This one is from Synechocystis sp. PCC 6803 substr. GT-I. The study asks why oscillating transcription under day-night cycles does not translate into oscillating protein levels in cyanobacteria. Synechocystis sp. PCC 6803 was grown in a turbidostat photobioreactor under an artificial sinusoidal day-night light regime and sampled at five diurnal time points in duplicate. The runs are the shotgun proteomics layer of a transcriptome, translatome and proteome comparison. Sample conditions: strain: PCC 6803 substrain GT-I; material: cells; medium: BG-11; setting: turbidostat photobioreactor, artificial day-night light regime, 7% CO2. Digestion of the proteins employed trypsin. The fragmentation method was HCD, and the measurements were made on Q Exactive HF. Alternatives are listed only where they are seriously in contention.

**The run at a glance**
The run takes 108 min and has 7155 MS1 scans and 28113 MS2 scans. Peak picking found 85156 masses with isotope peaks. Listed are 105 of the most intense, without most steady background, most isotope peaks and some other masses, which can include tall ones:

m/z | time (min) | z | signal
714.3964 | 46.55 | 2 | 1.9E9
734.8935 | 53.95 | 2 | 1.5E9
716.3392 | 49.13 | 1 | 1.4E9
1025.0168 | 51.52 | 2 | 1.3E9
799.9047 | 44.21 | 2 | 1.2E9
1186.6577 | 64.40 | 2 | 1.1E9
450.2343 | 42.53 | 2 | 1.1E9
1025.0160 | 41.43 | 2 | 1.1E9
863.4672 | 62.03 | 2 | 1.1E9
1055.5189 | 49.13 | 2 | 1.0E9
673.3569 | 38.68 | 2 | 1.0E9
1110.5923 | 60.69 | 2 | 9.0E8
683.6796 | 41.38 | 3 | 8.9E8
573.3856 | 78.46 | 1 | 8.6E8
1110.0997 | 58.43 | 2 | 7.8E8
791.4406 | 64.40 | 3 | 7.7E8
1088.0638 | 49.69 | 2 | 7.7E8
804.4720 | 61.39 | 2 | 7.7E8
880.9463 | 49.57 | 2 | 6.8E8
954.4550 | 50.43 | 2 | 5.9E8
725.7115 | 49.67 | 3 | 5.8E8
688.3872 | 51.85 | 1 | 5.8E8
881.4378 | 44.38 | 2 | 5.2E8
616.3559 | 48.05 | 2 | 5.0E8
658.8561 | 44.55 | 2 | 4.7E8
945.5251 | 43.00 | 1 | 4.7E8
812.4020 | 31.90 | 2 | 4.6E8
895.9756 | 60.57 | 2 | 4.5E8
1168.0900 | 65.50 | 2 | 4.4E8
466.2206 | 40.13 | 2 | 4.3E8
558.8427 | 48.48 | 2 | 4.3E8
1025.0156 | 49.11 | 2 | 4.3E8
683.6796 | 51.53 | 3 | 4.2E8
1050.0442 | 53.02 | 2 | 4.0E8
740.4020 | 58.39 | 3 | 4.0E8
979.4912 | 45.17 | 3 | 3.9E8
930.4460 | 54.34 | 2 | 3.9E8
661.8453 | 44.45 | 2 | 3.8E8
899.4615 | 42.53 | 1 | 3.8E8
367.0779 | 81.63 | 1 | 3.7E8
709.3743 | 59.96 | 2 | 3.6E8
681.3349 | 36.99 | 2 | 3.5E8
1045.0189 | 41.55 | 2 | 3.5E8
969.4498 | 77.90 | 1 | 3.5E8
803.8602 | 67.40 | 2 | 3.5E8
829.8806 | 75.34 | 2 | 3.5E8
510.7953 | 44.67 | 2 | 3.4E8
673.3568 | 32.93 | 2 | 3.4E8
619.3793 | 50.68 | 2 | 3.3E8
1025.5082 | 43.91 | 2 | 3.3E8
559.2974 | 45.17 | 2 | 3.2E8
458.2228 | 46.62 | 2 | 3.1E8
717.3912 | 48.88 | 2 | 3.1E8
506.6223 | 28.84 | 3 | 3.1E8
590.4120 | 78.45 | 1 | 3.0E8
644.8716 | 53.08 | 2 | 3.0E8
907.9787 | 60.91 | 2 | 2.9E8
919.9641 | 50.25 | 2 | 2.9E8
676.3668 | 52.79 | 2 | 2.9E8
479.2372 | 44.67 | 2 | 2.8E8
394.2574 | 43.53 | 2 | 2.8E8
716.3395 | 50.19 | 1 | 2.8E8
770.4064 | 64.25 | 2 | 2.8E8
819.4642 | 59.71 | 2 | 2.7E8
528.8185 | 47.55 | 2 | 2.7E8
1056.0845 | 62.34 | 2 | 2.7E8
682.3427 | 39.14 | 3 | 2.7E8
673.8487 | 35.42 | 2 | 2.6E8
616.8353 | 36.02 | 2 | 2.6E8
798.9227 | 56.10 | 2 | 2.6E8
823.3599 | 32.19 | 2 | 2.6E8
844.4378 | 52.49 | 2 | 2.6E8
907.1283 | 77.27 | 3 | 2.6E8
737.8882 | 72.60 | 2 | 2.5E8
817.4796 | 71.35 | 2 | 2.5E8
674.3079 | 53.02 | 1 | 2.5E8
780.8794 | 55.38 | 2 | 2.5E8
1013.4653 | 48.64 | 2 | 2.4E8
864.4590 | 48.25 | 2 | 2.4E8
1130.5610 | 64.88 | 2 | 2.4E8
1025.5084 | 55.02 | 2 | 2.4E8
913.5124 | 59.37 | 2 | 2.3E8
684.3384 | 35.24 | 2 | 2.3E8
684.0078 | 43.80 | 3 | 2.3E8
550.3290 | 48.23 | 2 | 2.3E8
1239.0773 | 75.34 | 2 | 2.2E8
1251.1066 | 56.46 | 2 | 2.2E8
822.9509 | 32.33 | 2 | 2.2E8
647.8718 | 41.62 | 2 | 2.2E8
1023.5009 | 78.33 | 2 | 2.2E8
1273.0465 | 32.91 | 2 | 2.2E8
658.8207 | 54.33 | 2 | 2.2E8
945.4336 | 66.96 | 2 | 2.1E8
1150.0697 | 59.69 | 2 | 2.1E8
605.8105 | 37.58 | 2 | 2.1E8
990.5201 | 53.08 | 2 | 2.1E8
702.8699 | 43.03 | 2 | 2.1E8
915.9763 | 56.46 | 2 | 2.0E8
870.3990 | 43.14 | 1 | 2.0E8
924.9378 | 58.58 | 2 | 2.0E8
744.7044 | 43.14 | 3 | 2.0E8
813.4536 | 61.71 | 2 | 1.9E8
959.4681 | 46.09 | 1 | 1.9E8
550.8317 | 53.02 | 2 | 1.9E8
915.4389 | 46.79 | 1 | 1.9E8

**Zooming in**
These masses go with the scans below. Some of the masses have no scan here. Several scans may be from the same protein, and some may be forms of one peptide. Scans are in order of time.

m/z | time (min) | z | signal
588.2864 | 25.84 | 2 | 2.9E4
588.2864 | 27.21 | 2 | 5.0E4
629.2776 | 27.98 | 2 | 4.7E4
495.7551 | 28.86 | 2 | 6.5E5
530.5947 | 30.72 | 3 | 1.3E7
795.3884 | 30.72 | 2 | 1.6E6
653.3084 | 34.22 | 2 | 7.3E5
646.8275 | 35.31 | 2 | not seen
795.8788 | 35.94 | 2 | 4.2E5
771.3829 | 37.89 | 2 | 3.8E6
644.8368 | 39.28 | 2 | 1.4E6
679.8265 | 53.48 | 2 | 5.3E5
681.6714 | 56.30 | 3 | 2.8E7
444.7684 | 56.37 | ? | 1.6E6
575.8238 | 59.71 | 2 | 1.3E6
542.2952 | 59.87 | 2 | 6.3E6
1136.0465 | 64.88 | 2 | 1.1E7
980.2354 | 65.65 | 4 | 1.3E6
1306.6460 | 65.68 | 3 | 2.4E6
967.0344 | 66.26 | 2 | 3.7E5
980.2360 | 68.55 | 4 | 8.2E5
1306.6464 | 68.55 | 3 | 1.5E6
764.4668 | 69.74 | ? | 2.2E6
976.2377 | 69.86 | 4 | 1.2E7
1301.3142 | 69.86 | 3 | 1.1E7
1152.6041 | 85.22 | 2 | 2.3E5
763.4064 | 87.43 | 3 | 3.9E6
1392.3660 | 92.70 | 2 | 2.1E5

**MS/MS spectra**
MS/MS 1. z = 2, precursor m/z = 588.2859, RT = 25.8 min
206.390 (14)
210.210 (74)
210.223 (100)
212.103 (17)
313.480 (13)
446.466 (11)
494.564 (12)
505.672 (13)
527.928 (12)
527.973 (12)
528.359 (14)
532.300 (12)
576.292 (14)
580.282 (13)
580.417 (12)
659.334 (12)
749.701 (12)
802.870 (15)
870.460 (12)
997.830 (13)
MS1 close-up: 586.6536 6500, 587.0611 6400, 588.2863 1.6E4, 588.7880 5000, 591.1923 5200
Proposed peptide: NPAAVM(+15.99)GNMVR (0.60)
Peaks accounted for: 212.103 is b2 | 576.292 is y5 | 659.334 is y6-CH4SO

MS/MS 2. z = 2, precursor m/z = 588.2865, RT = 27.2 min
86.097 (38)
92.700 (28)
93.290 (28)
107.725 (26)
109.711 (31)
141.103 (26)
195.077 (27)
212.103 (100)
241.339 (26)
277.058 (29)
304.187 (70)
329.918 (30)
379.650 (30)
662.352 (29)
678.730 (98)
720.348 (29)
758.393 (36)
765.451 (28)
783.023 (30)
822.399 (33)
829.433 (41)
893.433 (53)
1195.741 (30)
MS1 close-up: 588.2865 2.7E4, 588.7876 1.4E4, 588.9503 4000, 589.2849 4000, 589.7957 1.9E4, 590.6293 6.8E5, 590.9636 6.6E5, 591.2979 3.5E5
Proposed peptide: NPAAVM(+15.99)GNMVR (0.65) / NPAAVMGNM(+15.99)VR (0.20)
These differ only in where the modification sits.
Peaks accounted for under the best match: 212.103 is b2 | 893.433 is y8 | 829.433 is y8-CH4SO | 758.393 is y7-CH4SO | 822.399 is y7 | 195.077 is b2-NH3

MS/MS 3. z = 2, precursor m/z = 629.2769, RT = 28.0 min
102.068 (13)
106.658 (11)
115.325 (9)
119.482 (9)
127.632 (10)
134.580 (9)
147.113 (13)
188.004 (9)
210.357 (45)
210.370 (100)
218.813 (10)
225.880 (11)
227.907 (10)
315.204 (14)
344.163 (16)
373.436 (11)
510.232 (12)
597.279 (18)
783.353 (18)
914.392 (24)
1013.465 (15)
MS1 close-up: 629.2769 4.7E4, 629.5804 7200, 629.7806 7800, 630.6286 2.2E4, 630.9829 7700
Proposed peptide: M(+15.99)PVMDGYEATK (0.90)
Peaks accounted for: 914.392 is y8 | 597.279 is precursor-CH4SO 2+ | 783.353 is y7 | 344.163 is b3 | 1013.465 is y9 | 147.113 is y1

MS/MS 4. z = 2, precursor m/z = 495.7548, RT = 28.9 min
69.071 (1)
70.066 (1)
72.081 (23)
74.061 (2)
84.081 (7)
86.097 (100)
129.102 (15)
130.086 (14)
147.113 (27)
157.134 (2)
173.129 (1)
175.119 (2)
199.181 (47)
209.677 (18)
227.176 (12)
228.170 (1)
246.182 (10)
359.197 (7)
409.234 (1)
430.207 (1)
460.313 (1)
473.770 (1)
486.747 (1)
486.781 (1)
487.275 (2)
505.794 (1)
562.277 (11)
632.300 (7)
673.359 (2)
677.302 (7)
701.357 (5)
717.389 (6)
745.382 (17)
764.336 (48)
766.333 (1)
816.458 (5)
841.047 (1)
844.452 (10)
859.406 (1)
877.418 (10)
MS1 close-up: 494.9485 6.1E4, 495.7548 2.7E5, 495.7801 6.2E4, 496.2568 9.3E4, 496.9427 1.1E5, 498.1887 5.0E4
Proposed peptide: ILSDC(+57.02)LNR (0.99)
Peaks accounted for: 86.097 is imm. L/I | 764.336 is y6 | 199.181 is a2 | 227.176 is b2 | 562.277 is y4 | 877.418 is y7 | 677.302 is y5 | 175.119 is y1 | 430.207 is y7-H2O 2+ | 859.406 is y7-H2O | 486.747 is precursor-H2O 2+

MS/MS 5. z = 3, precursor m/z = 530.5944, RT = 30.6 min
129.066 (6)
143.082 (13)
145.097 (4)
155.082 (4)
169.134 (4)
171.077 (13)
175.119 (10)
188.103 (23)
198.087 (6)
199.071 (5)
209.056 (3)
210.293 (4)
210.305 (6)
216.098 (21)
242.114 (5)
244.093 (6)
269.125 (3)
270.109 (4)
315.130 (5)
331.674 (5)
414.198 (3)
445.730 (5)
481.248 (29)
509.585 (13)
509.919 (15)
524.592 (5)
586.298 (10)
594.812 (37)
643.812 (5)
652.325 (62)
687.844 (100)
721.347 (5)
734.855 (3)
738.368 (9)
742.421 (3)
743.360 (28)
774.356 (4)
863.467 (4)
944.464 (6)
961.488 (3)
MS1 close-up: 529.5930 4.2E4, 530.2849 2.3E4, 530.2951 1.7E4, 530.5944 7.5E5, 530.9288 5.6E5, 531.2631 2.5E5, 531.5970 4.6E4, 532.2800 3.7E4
Proposed peptide: NTADQVAVEAMRER (0.99)
Peaks accounted for: 687.844 is y12 2+ | 652.325 is y11 2+ | 594.812 is y10 2+ | 481.248 is y8 2+ | 188.103 is a2 | 216.098 is b2 | 175.119 is y1 | 586.298 is y10-NH3 2+ | 738.368 is y13 2+ | 944.464 is y8-NH3 | 244.093 is internal DQ | 198.087 is b2-H2O | 315.130 is internal ADQ | 445.730 is y7 2+ | 643.812 is b12 2+ | 524.592 is precursor-H2O 3+ | 199.071 is b2-NH3 | 331.674 is y5 2+ | 774.356 is y6-NH3 | 270.109 is b3-NH3 | 269.125 is b3-H2O | 961.488 is y8 | 414.198 is internal ADQV

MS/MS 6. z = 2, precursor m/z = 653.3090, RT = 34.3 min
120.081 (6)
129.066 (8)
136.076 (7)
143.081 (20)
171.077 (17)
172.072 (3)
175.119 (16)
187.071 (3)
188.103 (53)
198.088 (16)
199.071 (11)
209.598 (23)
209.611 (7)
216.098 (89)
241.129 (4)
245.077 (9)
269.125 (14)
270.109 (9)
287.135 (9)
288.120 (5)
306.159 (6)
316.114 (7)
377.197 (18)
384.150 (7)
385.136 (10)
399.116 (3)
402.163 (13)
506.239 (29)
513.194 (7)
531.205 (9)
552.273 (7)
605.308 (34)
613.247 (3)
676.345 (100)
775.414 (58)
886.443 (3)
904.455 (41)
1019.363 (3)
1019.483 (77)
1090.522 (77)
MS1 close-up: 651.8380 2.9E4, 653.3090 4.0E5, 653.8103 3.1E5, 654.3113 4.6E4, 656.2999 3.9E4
Proposed peptide: NTADQ(+0.98)VAVEAMR (0.99)
Peaks accounted for: 676.345 is y6 | 216.098 is b2 | 1090.522 is y10 | 1019.483 is y9 | 775.414 is y7 | 188.103 is a2 | 904.455 is y8 | 605.308 is y5 | 506.239 is y4 | 377.197 is y3 | 198.088 is b2-H2O | 175.119 is y1 | 269.125 is b3-H2O | 402.163 is b4 | 199.071 is b2-NH3 | 385.136 is b4-NH3 | 270.109 is b3-NH3 | 287.135 is b3 | 531.205 is b5 | 245.077 is internal DQ(+0.98) | 316.114 is internal ADQ(+0.98) | 513.194 is b5-H2O | 384.150 is b4-H2O | 306.159 is y2 | 288.120 is internal TAD | 886.443 is y8-H2O | 187.071 is internal AD | 613.247 is b6-NH3

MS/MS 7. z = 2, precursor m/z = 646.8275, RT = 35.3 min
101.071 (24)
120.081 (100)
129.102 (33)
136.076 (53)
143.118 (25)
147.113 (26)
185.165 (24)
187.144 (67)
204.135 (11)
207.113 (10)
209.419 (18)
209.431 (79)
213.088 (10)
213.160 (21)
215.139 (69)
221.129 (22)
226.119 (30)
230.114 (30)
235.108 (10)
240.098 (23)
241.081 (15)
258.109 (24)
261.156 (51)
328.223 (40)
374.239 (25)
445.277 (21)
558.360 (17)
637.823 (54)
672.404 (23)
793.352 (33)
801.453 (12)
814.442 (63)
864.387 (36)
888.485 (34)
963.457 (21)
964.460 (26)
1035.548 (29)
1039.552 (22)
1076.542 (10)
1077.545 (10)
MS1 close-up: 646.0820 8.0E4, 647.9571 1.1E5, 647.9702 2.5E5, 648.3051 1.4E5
Proposed peptide: QEFSENLALNK (0.99)
Peaks accounted for: 120.081 is imm. F | 637.823 is precursor-H2O 2+ | 261.156 is y2 | 888.485 is y8 | 129.102 is y1-H2O | 230.114 is a2 | 1035.548 is y9 | 147.113 is y1 | 374.239 is y3 | 101.071 is a1 | 258.109 is b2 | 240.098 is b2-H2O | 672.404 is y6 | 445.277 is y4 | 558.360 is y5 | 241.081 is b2-NH3 | 801.453 is y7 | 207.113 is internal FS-CO | 235.108 is internal FS
Further peaks fit a co-eluting peptide: TLLVAGC(+57.02)DTGVGK/2 at m/z 645.84, with 204.135 is y2 | 215.139 is b2 | 328.223 is b3 | 793.352 is y8 | 864.387 is y9 | 963.457 is y10 | 1076.542 is y11

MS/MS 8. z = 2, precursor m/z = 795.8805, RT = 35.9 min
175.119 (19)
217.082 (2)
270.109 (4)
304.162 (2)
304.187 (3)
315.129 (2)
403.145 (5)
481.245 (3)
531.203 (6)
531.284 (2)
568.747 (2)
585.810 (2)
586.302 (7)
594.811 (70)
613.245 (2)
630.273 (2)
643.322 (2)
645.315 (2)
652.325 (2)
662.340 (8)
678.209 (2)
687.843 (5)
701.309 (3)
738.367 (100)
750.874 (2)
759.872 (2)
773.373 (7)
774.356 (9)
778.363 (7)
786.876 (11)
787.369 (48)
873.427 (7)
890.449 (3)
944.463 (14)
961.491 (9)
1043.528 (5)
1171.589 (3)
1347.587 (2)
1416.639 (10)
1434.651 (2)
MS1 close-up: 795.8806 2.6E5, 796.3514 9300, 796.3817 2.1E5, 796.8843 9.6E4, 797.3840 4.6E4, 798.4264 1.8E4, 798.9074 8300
Relative to scan 5, the neutral mass is about 0.99 Da heavier. The peaks in common include scan 5's y1, y8, y8 2+, y10 2+, y11 2+, y12 2+ and y13 2+. Shifted by that mass: scan 5's b2 to 217.082.
Proposed peptide: N(+0.98)TADQVAVEAMRER (0.99)
Peaks accounted for: 738.367 is y13 2+ | 594.811 is y10 2+ | 787.369 is precursor-NH3 2+ | 175.119 is y1 | 944.463 is y8-NH3 | 786.876 is precursor-H2O 2+ | 1416.639 is b13 | 774.356 is y6-NH3 | 961.491 is y8 | 662.340 is y5 | 873.427 is y7-NH3 | 586.302 is y10-NH3 2+ | 773.373 is y6-H2O | 531.203 is b5 | 403.145 is b4 | 1043.528 is y9-NH3 | 687.843 is y12 2+ | 270.109 is b3-H2O | 1171.589 is y10-NH3 | 890.449 is y7 | 701.309 is b7 | 481.245 is y8 2+ | 585.810 is y10-H2O 2+ | 645.315 is y5-NH3 | 304.162 is y2 | 630.273 is b6 | 217.082 is b2 | 613.245 is b6-NH3 | 643.322 is y11-H2O 2+ | 652.325 is y11 2+ | 315.129 is internal ADQ

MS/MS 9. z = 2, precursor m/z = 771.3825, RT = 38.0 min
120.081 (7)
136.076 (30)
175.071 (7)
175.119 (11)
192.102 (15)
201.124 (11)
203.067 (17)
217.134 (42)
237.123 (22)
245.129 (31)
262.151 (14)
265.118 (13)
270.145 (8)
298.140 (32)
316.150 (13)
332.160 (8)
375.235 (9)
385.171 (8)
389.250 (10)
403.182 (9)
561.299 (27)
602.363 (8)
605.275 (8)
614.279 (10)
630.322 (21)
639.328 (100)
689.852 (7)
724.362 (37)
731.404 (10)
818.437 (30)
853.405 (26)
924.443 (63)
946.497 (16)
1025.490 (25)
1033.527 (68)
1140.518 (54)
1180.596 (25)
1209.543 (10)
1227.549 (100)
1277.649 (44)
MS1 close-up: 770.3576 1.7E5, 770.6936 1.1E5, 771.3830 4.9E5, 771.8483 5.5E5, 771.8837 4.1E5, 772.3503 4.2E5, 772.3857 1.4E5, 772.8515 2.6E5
Proposed peptide: YTPFSQSEQVISR (0.99)
Peaks accounted for: 639.328 is y11 2+ | 1033.527 is y9 | 1277.649 is y11 | 217.134 is internal PF-CO | 245.129 is internal PF | 818.437 is y7 | 136.076 is imm. Y | 1180.596 is y10 | 237.123 is a2 | 630.322 is y11-H2O 2+ | 946.497 is y8 | 262.151 is y2 | 265.118 is b2 | 201.124 is internal IS | 175.119 is y1 | 731.404 is y6 | 375.235 is y3 | 332.160 is internal PFS | 602.363 is y5 | 689.852 is y12 2+ | 120.081 is imm. F

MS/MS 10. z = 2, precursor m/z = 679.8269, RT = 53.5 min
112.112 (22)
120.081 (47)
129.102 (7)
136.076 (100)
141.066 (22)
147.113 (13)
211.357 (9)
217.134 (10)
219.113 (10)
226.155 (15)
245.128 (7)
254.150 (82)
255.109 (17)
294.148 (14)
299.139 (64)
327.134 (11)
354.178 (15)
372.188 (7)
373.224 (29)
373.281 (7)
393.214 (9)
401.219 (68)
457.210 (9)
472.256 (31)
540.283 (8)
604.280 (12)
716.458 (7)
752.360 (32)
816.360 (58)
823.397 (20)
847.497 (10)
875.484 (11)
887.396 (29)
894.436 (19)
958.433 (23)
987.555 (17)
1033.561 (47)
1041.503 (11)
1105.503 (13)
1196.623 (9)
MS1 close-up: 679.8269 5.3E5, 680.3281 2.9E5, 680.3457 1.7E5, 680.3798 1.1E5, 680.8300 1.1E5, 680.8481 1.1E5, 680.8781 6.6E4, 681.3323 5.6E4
Proposed peptide: (+26.02)-GGLFAAPDFYM(+15.99)K (0.90)
Peaks accounted for: 136.076 is imm. Y | 254.150 is b3 | 401.219 is b4 | 816.360 is y6 | 120.081 is imm. F | 752.360 is y6-CH4SO | 472.256 is b5 | 373.224 is a4 | 887.396 is y7 | 958.433 is y8 | 141.066 is b2 | 823.397 is y7-CH4SO | 894.436 is y8-CH4SO | 226.155 is a3 | 294.148 is y2 | 1105.503 is y9 | 147.113 is y1 | 604.280 is y4 | 1041.503 is y9-CH4SO | 219.113 is internal FA | 457.210 is y3 | 393.214 is y3-CH4SO | 540.283 is y4-CH4SO | 129.102 is y1-H2O

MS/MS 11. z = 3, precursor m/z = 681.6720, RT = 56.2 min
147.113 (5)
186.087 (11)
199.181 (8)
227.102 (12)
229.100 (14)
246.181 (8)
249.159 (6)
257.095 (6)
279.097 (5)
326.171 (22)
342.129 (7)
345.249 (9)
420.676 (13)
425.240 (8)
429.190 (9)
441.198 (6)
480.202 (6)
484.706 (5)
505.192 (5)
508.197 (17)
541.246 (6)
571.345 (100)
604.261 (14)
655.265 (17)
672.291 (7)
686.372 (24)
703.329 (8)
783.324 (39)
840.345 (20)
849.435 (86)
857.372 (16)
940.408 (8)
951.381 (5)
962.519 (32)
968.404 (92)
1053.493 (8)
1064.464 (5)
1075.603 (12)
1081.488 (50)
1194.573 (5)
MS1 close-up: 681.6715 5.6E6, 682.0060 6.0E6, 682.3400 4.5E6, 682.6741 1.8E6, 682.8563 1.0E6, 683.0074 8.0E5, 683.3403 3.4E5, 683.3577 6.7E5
Proposed peptide: C(+39.99)LGGHFQGQLIYDPEVVK (0.75)
Peaks accounted for: 571.345 is y5 | 968.404 is b9 | 849.435 is y7 | 1081.488 is b10 | 783.324 is b7 | 962.519 is y8 | 686.372 is y6 | 326.171 is internal PEV | 840.345 is b8 | 508.197 is b5 | 655.265 is b6 | 229.100 is a2 | 420.676 is b8 2+ | 1075.603 is y9 | 227.102 is internal PE | 186.087 is internal QG | 345.249 is y3 | 425.240 is internal PEVV | 940.408 is a9 | 1053.493 is a10 | 246.181 is y2 | 342.129 is internal DPE | 541.246 is b10 2+ | 480.202 is a5 | 257.095 is b2 | 441.198 is internal DPEV | 505.192 is internal YDPE | 279.097 is internal YD | 1064.464 is b10-NH3 | 147.113 is y1 | 484.706 is b9 2+ | 1194.573 is b11 | 951.381 is b9-NH3

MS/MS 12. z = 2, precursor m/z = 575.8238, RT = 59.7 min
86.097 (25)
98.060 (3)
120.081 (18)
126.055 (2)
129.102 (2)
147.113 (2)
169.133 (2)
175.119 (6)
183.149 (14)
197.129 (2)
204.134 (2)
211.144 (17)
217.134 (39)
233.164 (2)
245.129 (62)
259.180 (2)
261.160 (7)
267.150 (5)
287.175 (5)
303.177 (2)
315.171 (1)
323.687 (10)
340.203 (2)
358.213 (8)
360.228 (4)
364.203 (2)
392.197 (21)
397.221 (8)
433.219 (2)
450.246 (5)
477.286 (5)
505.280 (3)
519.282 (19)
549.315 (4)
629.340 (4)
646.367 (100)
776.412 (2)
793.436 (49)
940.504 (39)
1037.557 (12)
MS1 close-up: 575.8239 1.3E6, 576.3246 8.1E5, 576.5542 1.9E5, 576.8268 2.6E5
Proposed peptide: IPFFPVFQR (0.99)
Peaks accounted for: 646.367 is y5 | 245.129 is internal PF | 793.436 is y6 | 217.134 is internal PF-CO | 940.504 is y7 | 86.097 is imm. L/I | 392.197 is internal PFF | 519.282 is y8 2+ | 120.081 is imm. F | 211.144 is b2 | 183.149 is a2 | 1037.557 is y8 | 323.687 is y5 2+ | 358.213 is b3 | 397.221 is y6 2+ | 175.119 is y1 | 477.286 is a4 | 450.246 is y3 | 549.315 is y4 | 629.340 is y5-NH3 | 505.280 is b4 | 433.219 is y3-NH3 | 340.203 is b3-H2O | 197.129 is internal PV | 776.412 is y6-NH3 | 169.133 is internal PV-CO | 303.177 is y2 | 315.171 is y5-NH3 2+

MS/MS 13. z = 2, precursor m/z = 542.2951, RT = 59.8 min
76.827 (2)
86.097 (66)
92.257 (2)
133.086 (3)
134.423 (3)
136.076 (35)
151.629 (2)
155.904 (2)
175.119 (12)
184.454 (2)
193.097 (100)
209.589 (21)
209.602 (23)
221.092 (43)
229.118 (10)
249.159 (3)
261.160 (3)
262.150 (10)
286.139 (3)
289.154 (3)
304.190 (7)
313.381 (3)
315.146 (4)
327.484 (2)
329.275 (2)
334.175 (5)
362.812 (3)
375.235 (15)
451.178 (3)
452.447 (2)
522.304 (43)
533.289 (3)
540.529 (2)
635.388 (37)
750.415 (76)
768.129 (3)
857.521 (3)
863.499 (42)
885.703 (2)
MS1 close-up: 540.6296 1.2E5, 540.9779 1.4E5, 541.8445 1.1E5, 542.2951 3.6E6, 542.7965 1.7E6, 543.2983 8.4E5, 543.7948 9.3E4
Proposed peptide: GYLDLFLSR (0.99)
Peaks accounted for: 193.097 is a2 | 750.415 is y6 | 86.097 is imm. L/I | 221.092 is b2 | 522.304 is y4 | 863.499 is y7 | 635.388 is y5 | 136.076 is imm. Y | 375.235 is y3 | 175.119 is y1 | 262.150 is y2 | 229.118 is internal LD | 334.175 is b3 | 261.160 is internal LF | 533.289 is precursor-H2O 2+

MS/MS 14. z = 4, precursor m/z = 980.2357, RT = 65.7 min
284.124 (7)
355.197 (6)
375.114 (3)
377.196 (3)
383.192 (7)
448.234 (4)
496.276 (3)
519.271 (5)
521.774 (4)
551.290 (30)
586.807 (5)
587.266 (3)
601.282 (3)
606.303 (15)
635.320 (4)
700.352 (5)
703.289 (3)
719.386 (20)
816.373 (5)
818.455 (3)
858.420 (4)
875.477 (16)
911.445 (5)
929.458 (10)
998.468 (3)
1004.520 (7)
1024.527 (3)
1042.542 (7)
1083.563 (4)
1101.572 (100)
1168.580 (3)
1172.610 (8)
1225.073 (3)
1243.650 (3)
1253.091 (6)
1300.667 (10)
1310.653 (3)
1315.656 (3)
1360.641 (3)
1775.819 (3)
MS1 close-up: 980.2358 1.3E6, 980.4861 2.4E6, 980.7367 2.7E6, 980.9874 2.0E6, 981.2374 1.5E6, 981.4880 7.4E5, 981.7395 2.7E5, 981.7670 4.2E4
Proposed peptide: LISDGDVSAAISC(+57.02)AFSGTNIHALM(+15.99)GIGAAPEGVISAAAMR (0.98)
Peaks accounted for: 1101.572 is y11 | 551.290 is y11 2+ | 719.386 is y7 | 875.477 is y9 | 606.303 is y6 | 1300.667 is y14 | 929.458 is b10 | 1172.610 is y12 | 1004.520 is y10 | 284.124 is internal PEG | 1042.542 is b11 | 383.192 is internal PEGV | 1253.091 is b25 2+ | 519.271 is y5 | 700.352 is b7 | 911.445 is b10-H2O | 586.807 is y12 2+ | 858.420 is b9 | 448.234 is y4 | 1083.563 is y22 2+ | 601.282 is b6 | 1360.641 is b14 | 818.455 is y8 | 1024.527 is b11-H2O | 377.196 is y3 | 496.276 is internal PEGVI | 375.114 is internal SDGD | 1243.650 is y13

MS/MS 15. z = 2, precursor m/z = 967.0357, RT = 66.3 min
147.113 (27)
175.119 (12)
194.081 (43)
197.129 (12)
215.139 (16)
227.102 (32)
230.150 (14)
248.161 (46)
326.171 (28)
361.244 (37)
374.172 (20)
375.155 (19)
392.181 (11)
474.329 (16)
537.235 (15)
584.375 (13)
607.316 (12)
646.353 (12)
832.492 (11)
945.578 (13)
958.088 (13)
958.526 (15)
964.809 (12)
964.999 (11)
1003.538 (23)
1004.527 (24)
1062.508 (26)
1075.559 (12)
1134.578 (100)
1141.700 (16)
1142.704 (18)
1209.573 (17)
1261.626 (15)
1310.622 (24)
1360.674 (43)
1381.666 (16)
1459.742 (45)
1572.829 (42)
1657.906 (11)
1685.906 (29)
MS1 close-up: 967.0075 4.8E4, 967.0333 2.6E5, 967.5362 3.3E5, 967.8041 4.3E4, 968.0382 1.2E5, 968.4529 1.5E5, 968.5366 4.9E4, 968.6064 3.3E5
Proposed peptide: (-17.03)-QPLERPWLMPEVILTK (0.99)
Peaks accounted for: 1134.578 is b9 | 248.161 is y2 | 1459.742 is b12 | 1360.674 is b11 | 1572.829 is b13 | 361.244 is y3 | 227.102 is internal PE | 1685.906 is b14 | 326.171 is internal PEV | 147.113 is y1 | 1003.538 is b8 | 474.329 is y4 | 215.139 is internal LT | 958.526 is precursor-NH3 2+ | 230.150 is y2-H2O | 197.129 is internal LT-H2O | 607.316 is b5 | 1657.906 is a14

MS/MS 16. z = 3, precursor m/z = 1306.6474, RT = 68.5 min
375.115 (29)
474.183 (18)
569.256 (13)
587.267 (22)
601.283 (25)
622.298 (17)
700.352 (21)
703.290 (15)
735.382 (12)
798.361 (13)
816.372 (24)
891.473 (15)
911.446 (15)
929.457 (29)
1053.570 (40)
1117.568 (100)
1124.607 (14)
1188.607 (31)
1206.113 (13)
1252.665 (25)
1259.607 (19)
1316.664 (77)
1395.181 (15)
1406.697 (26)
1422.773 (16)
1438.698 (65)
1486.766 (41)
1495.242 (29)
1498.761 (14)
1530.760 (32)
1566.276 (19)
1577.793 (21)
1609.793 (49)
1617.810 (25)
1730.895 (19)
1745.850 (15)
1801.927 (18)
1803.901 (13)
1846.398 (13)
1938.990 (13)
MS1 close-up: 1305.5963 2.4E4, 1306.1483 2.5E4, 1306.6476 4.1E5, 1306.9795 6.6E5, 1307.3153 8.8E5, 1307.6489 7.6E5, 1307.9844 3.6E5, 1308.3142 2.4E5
The same neutral mass as scan 14, in a different charge state, but 3 min later. A modification may sit on another residue here, which would move the fragments between the two sites. The peaks in common include that scan's b6, b7 and b10.
Proposed peptide: LISDGDVSAAISC(+57.02)AFSGTNIHALMGIGAAPEGVISAAAM(+15.99)R (0.99)
Peaks accounted for: 1117.568 is y11 | 1316.664 is y14 | 1438.698 is y29 2+ | 1609.793 is y33 2+ | 1486.766 is y16 | 1053.570 is y11-CH4SO | 1530.760 is y31 2+ | 1188.607 is y12 | 375.115 is internal SDGD | 929.457 is b10 | 1495.242 is y30 2+ | 1406.697 is y29-CH4SO 2+ | 1617.810 is y17 | 601.283 is b6 | 1252.665 is y14-CH4SO | 700.352 is b7 | 1577.793 is y33-CH4SO 2+ | 1730.895 is y18 | 1566.276 is y32 2+ | 1801.927 is y19 | 622.298 is y6 | 1422.773 is y16-CH4SO | 911.446 is b10-H2O | 891.473 is y9 | 1395.181 is y28 2+ | 1498.761 is y31-CH4SO 2+ | 1124.607 is y12-CH4SO | 1938.990 is y20 | 1206.113 is y25 2+ | 735.382 is y7

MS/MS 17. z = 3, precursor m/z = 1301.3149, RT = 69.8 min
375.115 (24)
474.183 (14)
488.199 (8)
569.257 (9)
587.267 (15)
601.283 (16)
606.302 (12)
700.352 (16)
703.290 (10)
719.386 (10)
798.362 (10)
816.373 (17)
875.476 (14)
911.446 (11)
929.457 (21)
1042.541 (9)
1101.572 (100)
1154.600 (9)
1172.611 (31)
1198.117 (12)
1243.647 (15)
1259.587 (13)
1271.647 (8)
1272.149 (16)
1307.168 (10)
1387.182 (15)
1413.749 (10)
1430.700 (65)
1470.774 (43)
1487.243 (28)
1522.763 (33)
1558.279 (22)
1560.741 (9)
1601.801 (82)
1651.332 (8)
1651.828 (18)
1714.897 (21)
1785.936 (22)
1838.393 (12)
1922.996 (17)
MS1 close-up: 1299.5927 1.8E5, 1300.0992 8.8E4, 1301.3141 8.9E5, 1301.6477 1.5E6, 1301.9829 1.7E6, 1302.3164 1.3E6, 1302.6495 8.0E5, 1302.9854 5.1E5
Relative to scan 14, the neutral mass is about 15.99 Da lighter. Shared peaks include that scan's b10, b11, y6, y7, y9, y11, y12 and y13.
Proposed peptide: LISDGDVSAAISC(+57.02)AFSGTNIHALMGIGAAPEGVISAAAMR (0.99)
Peaks accounted for: 1101.572 is y11 | 1601.801 is y17 | 1430.700 is y29 2+ | 1470.774 is y16 | 1522.763 is y31 2+ | 1172.611 is y12 | 1487.243 is y30 2+ | 375.115 is internal SDGD | 1558.279 is y32 2+ | 1785.936 is y19 | 929.457 is b10 | 1714.897 is y18 | 1651.828 is y34 2+ iso1 | 1922.996 is y20 | 601.283 is b6 | 700.352 is b7 | 1272.149 is y26 2+ iso1 | 1243.647 is y13 | 1387.182 is y28 2+ | 875.476 is y9 | 606.302 is y6 | 1198.117 is y25 2+ | 1838.393 is y38 2+ | 911.446 is b10-H2O | 719.386 is y7 | 1413.749 is y15 | 1307.168 is y27 2+ | 1154.600 is y24 2+ | 1042.541 is b11 | 1651.332 is y34 2+ | 1271.647 is y26 2+

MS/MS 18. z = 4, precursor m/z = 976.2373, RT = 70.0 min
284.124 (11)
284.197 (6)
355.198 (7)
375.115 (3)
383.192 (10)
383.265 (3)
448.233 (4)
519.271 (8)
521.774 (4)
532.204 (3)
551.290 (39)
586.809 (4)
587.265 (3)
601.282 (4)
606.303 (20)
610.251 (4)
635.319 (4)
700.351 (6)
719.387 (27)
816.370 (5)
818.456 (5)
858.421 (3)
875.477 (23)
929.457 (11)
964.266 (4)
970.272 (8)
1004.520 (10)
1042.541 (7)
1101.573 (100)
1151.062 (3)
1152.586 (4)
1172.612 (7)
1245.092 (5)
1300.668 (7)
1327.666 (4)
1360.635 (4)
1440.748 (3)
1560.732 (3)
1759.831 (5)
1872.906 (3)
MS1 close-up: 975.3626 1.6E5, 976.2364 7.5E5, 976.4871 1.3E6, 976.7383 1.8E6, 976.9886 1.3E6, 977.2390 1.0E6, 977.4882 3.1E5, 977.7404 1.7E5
The same neutral mass as scan 17, at another charge and at about the same time. The peaks in common include scan 17's b7, b10, b11, y6, y7, y9, y11 and y12.
Proposed peptide: LISDGDVSAAISC(+57.02)AFSGTNIHALMGIGAAPEGVISAAAMR (0.90)
Peaks accounted for: 1101.573 is y11 | 551.290 is y11 2+ | 719.387 is y7 | 875.477 is y9 | 606.303 is y6 | 284.124 is internal PEG | 929.457 is b10 | 383.192 is internal PEGV | 1004.520 is y10 | 519.271 is y5 | 1172.612 is y12 | 1300.668 is y14 | 1042.541 is b11 | 700.351 is b7 | 1245.092 is b25 2+ | 818.456 is y8 | 586.809 is y12 2+ | 448.233 is y4 | 601.282 is b6 | 1360.635 is b14 | 375.115 is internal SDGD | 858.421 is b9 | 1151.062 is b23 2+

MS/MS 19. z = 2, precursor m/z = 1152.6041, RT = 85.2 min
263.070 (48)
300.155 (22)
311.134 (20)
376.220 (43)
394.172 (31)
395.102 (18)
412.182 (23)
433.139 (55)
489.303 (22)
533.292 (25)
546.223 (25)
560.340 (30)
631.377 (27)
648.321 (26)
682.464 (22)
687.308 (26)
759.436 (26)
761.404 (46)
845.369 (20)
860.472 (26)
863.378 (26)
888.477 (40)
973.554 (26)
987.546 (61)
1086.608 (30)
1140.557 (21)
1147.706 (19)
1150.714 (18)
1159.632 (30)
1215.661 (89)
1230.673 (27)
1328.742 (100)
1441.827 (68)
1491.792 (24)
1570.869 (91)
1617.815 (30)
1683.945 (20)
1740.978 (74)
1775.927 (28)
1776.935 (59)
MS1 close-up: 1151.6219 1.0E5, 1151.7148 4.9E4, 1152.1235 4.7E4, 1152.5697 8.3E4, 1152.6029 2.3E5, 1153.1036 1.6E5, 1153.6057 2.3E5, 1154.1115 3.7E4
Proposed peptide: M(+15.99)DSTLGLEIIEVVEQAAIASAK (0.99)
Peaks accounted for: 1328.742 is y13 | 1570.869 is y15 | 1215.661 is y12 | 1740.978 is y17 | 1441.827 is y14 | 987.546 is y10 | 433.139 is b4-H2O | 263.070 is b2 | 376.220 is y4 | 888.477 is y9 | 560.340 is y6 | 1086.608 is y11 | 631.377 is y7 | 863.378 is b8 | 759.436 is y8 | 546.223 is b5-H2O | 300.155 is internal GLE | 489.303 is y5 | 1683.945 is y16 | 845.369 is b8-H2O

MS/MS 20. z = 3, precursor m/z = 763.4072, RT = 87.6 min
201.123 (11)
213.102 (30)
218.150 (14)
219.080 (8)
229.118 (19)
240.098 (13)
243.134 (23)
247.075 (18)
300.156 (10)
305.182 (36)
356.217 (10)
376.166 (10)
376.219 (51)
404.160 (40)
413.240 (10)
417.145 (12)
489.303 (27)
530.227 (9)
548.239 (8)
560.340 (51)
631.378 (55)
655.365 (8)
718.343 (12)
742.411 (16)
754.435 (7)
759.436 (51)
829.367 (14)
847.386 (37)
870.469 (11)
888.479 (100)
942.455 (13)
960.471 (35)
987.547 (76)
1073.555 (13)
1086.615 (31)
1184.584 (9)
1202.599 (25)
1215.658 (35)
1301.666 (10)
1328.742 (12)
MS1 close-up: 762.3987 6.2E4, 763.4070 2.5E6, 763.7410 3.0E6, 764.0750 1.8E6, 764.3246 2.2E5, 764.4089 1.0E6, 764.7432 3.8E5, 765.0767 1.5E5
Against scan 19, this peptide measures about 15.99 Da lighter. Recurring here: that scan's y6, y7, y8, y9, y10, y11, y12 and y13. Moved by the same mass: scan 19's b2 to 247.075, b8 to 847.386.
Proposed peptide: MDSTLGLEIIEVVEQAAIASAK (0.99)
Peaks accounted for: 888.479 is y9 | 987.547 is y10 | 631.378 is y7 | 759.436 is y8 | 376.219 is y4 | 560.340 is y6 | 847.386 is b8 | 305.182 is y3 | 960.471 is b9 | 1215.658 is y12 | 1086.615 is y11 | 489.303 is y5 | 1202.599 is b11 | 243.134 is internal LE | 229.118 is internal EV | 247.075 is b2 | 742.411 is y8-NH3 | 218.150 is y2 | 1073.555 is b10 | 942.455 is b9-H2O | 417.145 is b4-H2O | 1328.742 is y13 | 718.343 is b7 | 870.469 is y9-H2O | 201.123 is y2-NH3 | 356.217 is internal LEI | 300.156 is internal GLE | 1301.666 is b12 | 413.240 is internal LGLE | 1184.584 is b11-H2O | 530.227 is b5-H2O | 548.239 is b5 | 219.080 is a2

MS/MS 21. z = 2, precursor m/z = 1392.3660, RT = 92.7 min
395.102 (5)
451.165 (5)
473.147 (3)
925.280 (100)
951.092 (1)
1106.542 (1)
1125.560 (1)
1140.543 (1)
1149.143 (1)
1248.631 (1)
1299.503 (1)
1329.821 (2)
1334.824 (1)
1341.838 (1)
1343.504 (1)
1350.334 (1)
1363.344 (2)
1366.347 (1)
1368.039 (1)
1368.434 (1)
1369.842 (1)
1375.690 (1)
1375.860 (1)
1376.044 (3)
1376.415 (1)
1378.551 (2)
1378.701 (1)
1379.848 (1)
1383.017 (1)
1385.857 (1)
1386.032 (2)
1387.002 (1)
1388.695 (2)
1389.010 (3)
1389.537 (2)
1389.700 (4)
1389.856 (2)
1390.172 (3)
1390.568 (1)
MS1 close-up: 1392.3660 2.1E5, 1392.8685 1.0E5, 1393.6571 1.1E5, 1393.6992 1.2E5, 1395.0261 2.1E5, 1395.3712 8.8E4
Proposed peptide: unassigned

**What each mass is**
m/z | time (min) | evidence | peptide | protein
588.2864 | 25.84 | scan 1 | NPAAVM(+15.99)GNMVR (uncertain) | Slr1880 protein (P73647), if the peptide is right
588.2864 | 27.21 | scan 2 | NPAAVM(+15.99)GNMVR (site uncertain) | Slr1880 protein (P73647)
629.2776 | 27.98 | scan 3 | M(+15.99)PVMDGYEATK | Circadian input-output histidine kinase CikA (P72791)
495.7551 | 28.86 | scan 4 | ILSDC(+57.02)LNR | slr2094
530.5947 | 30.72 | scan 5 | NTADQVAVEAMRER | slr2094
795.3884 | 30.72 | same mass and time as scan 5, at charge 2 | NTADQVAVEAMRER | slr2094
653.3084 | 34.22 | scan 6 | NTADQ(+0.98)VAVEAMR | slr2094
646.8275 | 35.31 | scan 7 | QEFSENLALNK | Slr1537 protein (P73422)
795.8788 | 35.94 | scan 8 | N(+0.98)TADQVAVEAMRER | slr2094
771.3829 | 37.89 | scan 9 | YTPFSQSEQVISR | Sll0314 protein (Q55648)
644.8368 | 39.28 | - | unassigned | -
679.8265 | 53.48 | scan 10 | (+26.02)-GGLFAAPDFYM(+15.99)K | slr2094
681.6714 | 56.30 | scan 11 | C(+39.99)LGGHFQGQLIYDPEVVK (uncertain) | slr2094, if the peptide is right
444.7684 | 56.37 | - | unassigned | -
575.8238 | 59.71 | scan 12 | IPFFPVFQR | Slr1537 protein (P73422)
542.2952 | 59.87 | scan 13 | GYLDLFLSR | Sll0314 protein (Q55648)
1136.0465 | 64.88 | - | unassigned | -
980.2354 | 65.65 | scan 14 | LISDGDVSAAISC(+57.02)AFSGTNIHALM(+15.99)GIGAAPEGVISAAAMR | slr2094
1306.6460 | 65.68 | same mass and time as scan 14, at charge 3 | LISDGDVSAAISC(+57.02)AFSGTNIHALM(+15.99)GIGAAPEGVISAAAMR | slr2094
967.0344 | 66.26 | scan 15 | (-17.03)-QPLERPWLMPEVILTK | Slr1880 protein (P73647)
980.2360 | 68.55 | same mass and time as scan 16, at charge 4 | LISDGDVSAAISC(+57.02)AFSGTNIHALMGIGAAPEGVISAAAM(+15.99)R | slr2094
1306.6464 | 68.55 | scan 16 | LISDGDVSAAISC(+57.02)AFSGTNIHALMGIGAAPEGVISAAAM(+15.99)R | slr2094
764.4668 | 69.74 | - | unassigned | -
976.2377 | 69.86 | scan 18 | LISDGDVSAAISC(+57.02)AFSGTNIHALMGIGAAPEGVISAAAMR | slr2094
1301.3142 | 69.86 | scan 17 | LISDGDVSAAISC(+57.02)AFSGTNIHALMGIGAAPEGVISAAAMR | slr2094
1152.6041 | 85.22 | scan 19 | M(+15.99)DSTLGLEIIEVVEQAAIASAK | slr2094
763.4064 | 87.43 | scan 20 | MDSTLGLEIIEVVEQAAIASAK | slr2094
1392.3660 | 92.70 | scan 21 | unassigned | -

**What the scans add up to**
- Scans 2 and 15: 2 peptides of Slr1880 protein (slr1880, P73647). These scans cover residues 66-76 and 88-103 of its 377 residues. Scan 1 may belong here too.
- Scans 4, 5, 6, 8, 10, 14, 16, 17, 18, 19 and 20: 6 peptides of D-fructose 1,6-bisphosphatase class 2/sedoheptulose 1,7-bisphosphatase (slr2094, P73922). These scans cover residues 1-22, 30-43, 122-133, 157-164 and 195-234 of its 345 residues. Scan 11 may belong here too.
- Scans 7 and 12: 2 peptides of Slr1537 protein (slr1537, P73422). These scans cover residues 153-161 and 245-255 of its 289 residues.
- Scans 9 and 13: 2 peptides of Sll0314 protein (sll0314, Q55648). These scans cover residues 179-200 of its 314 residues.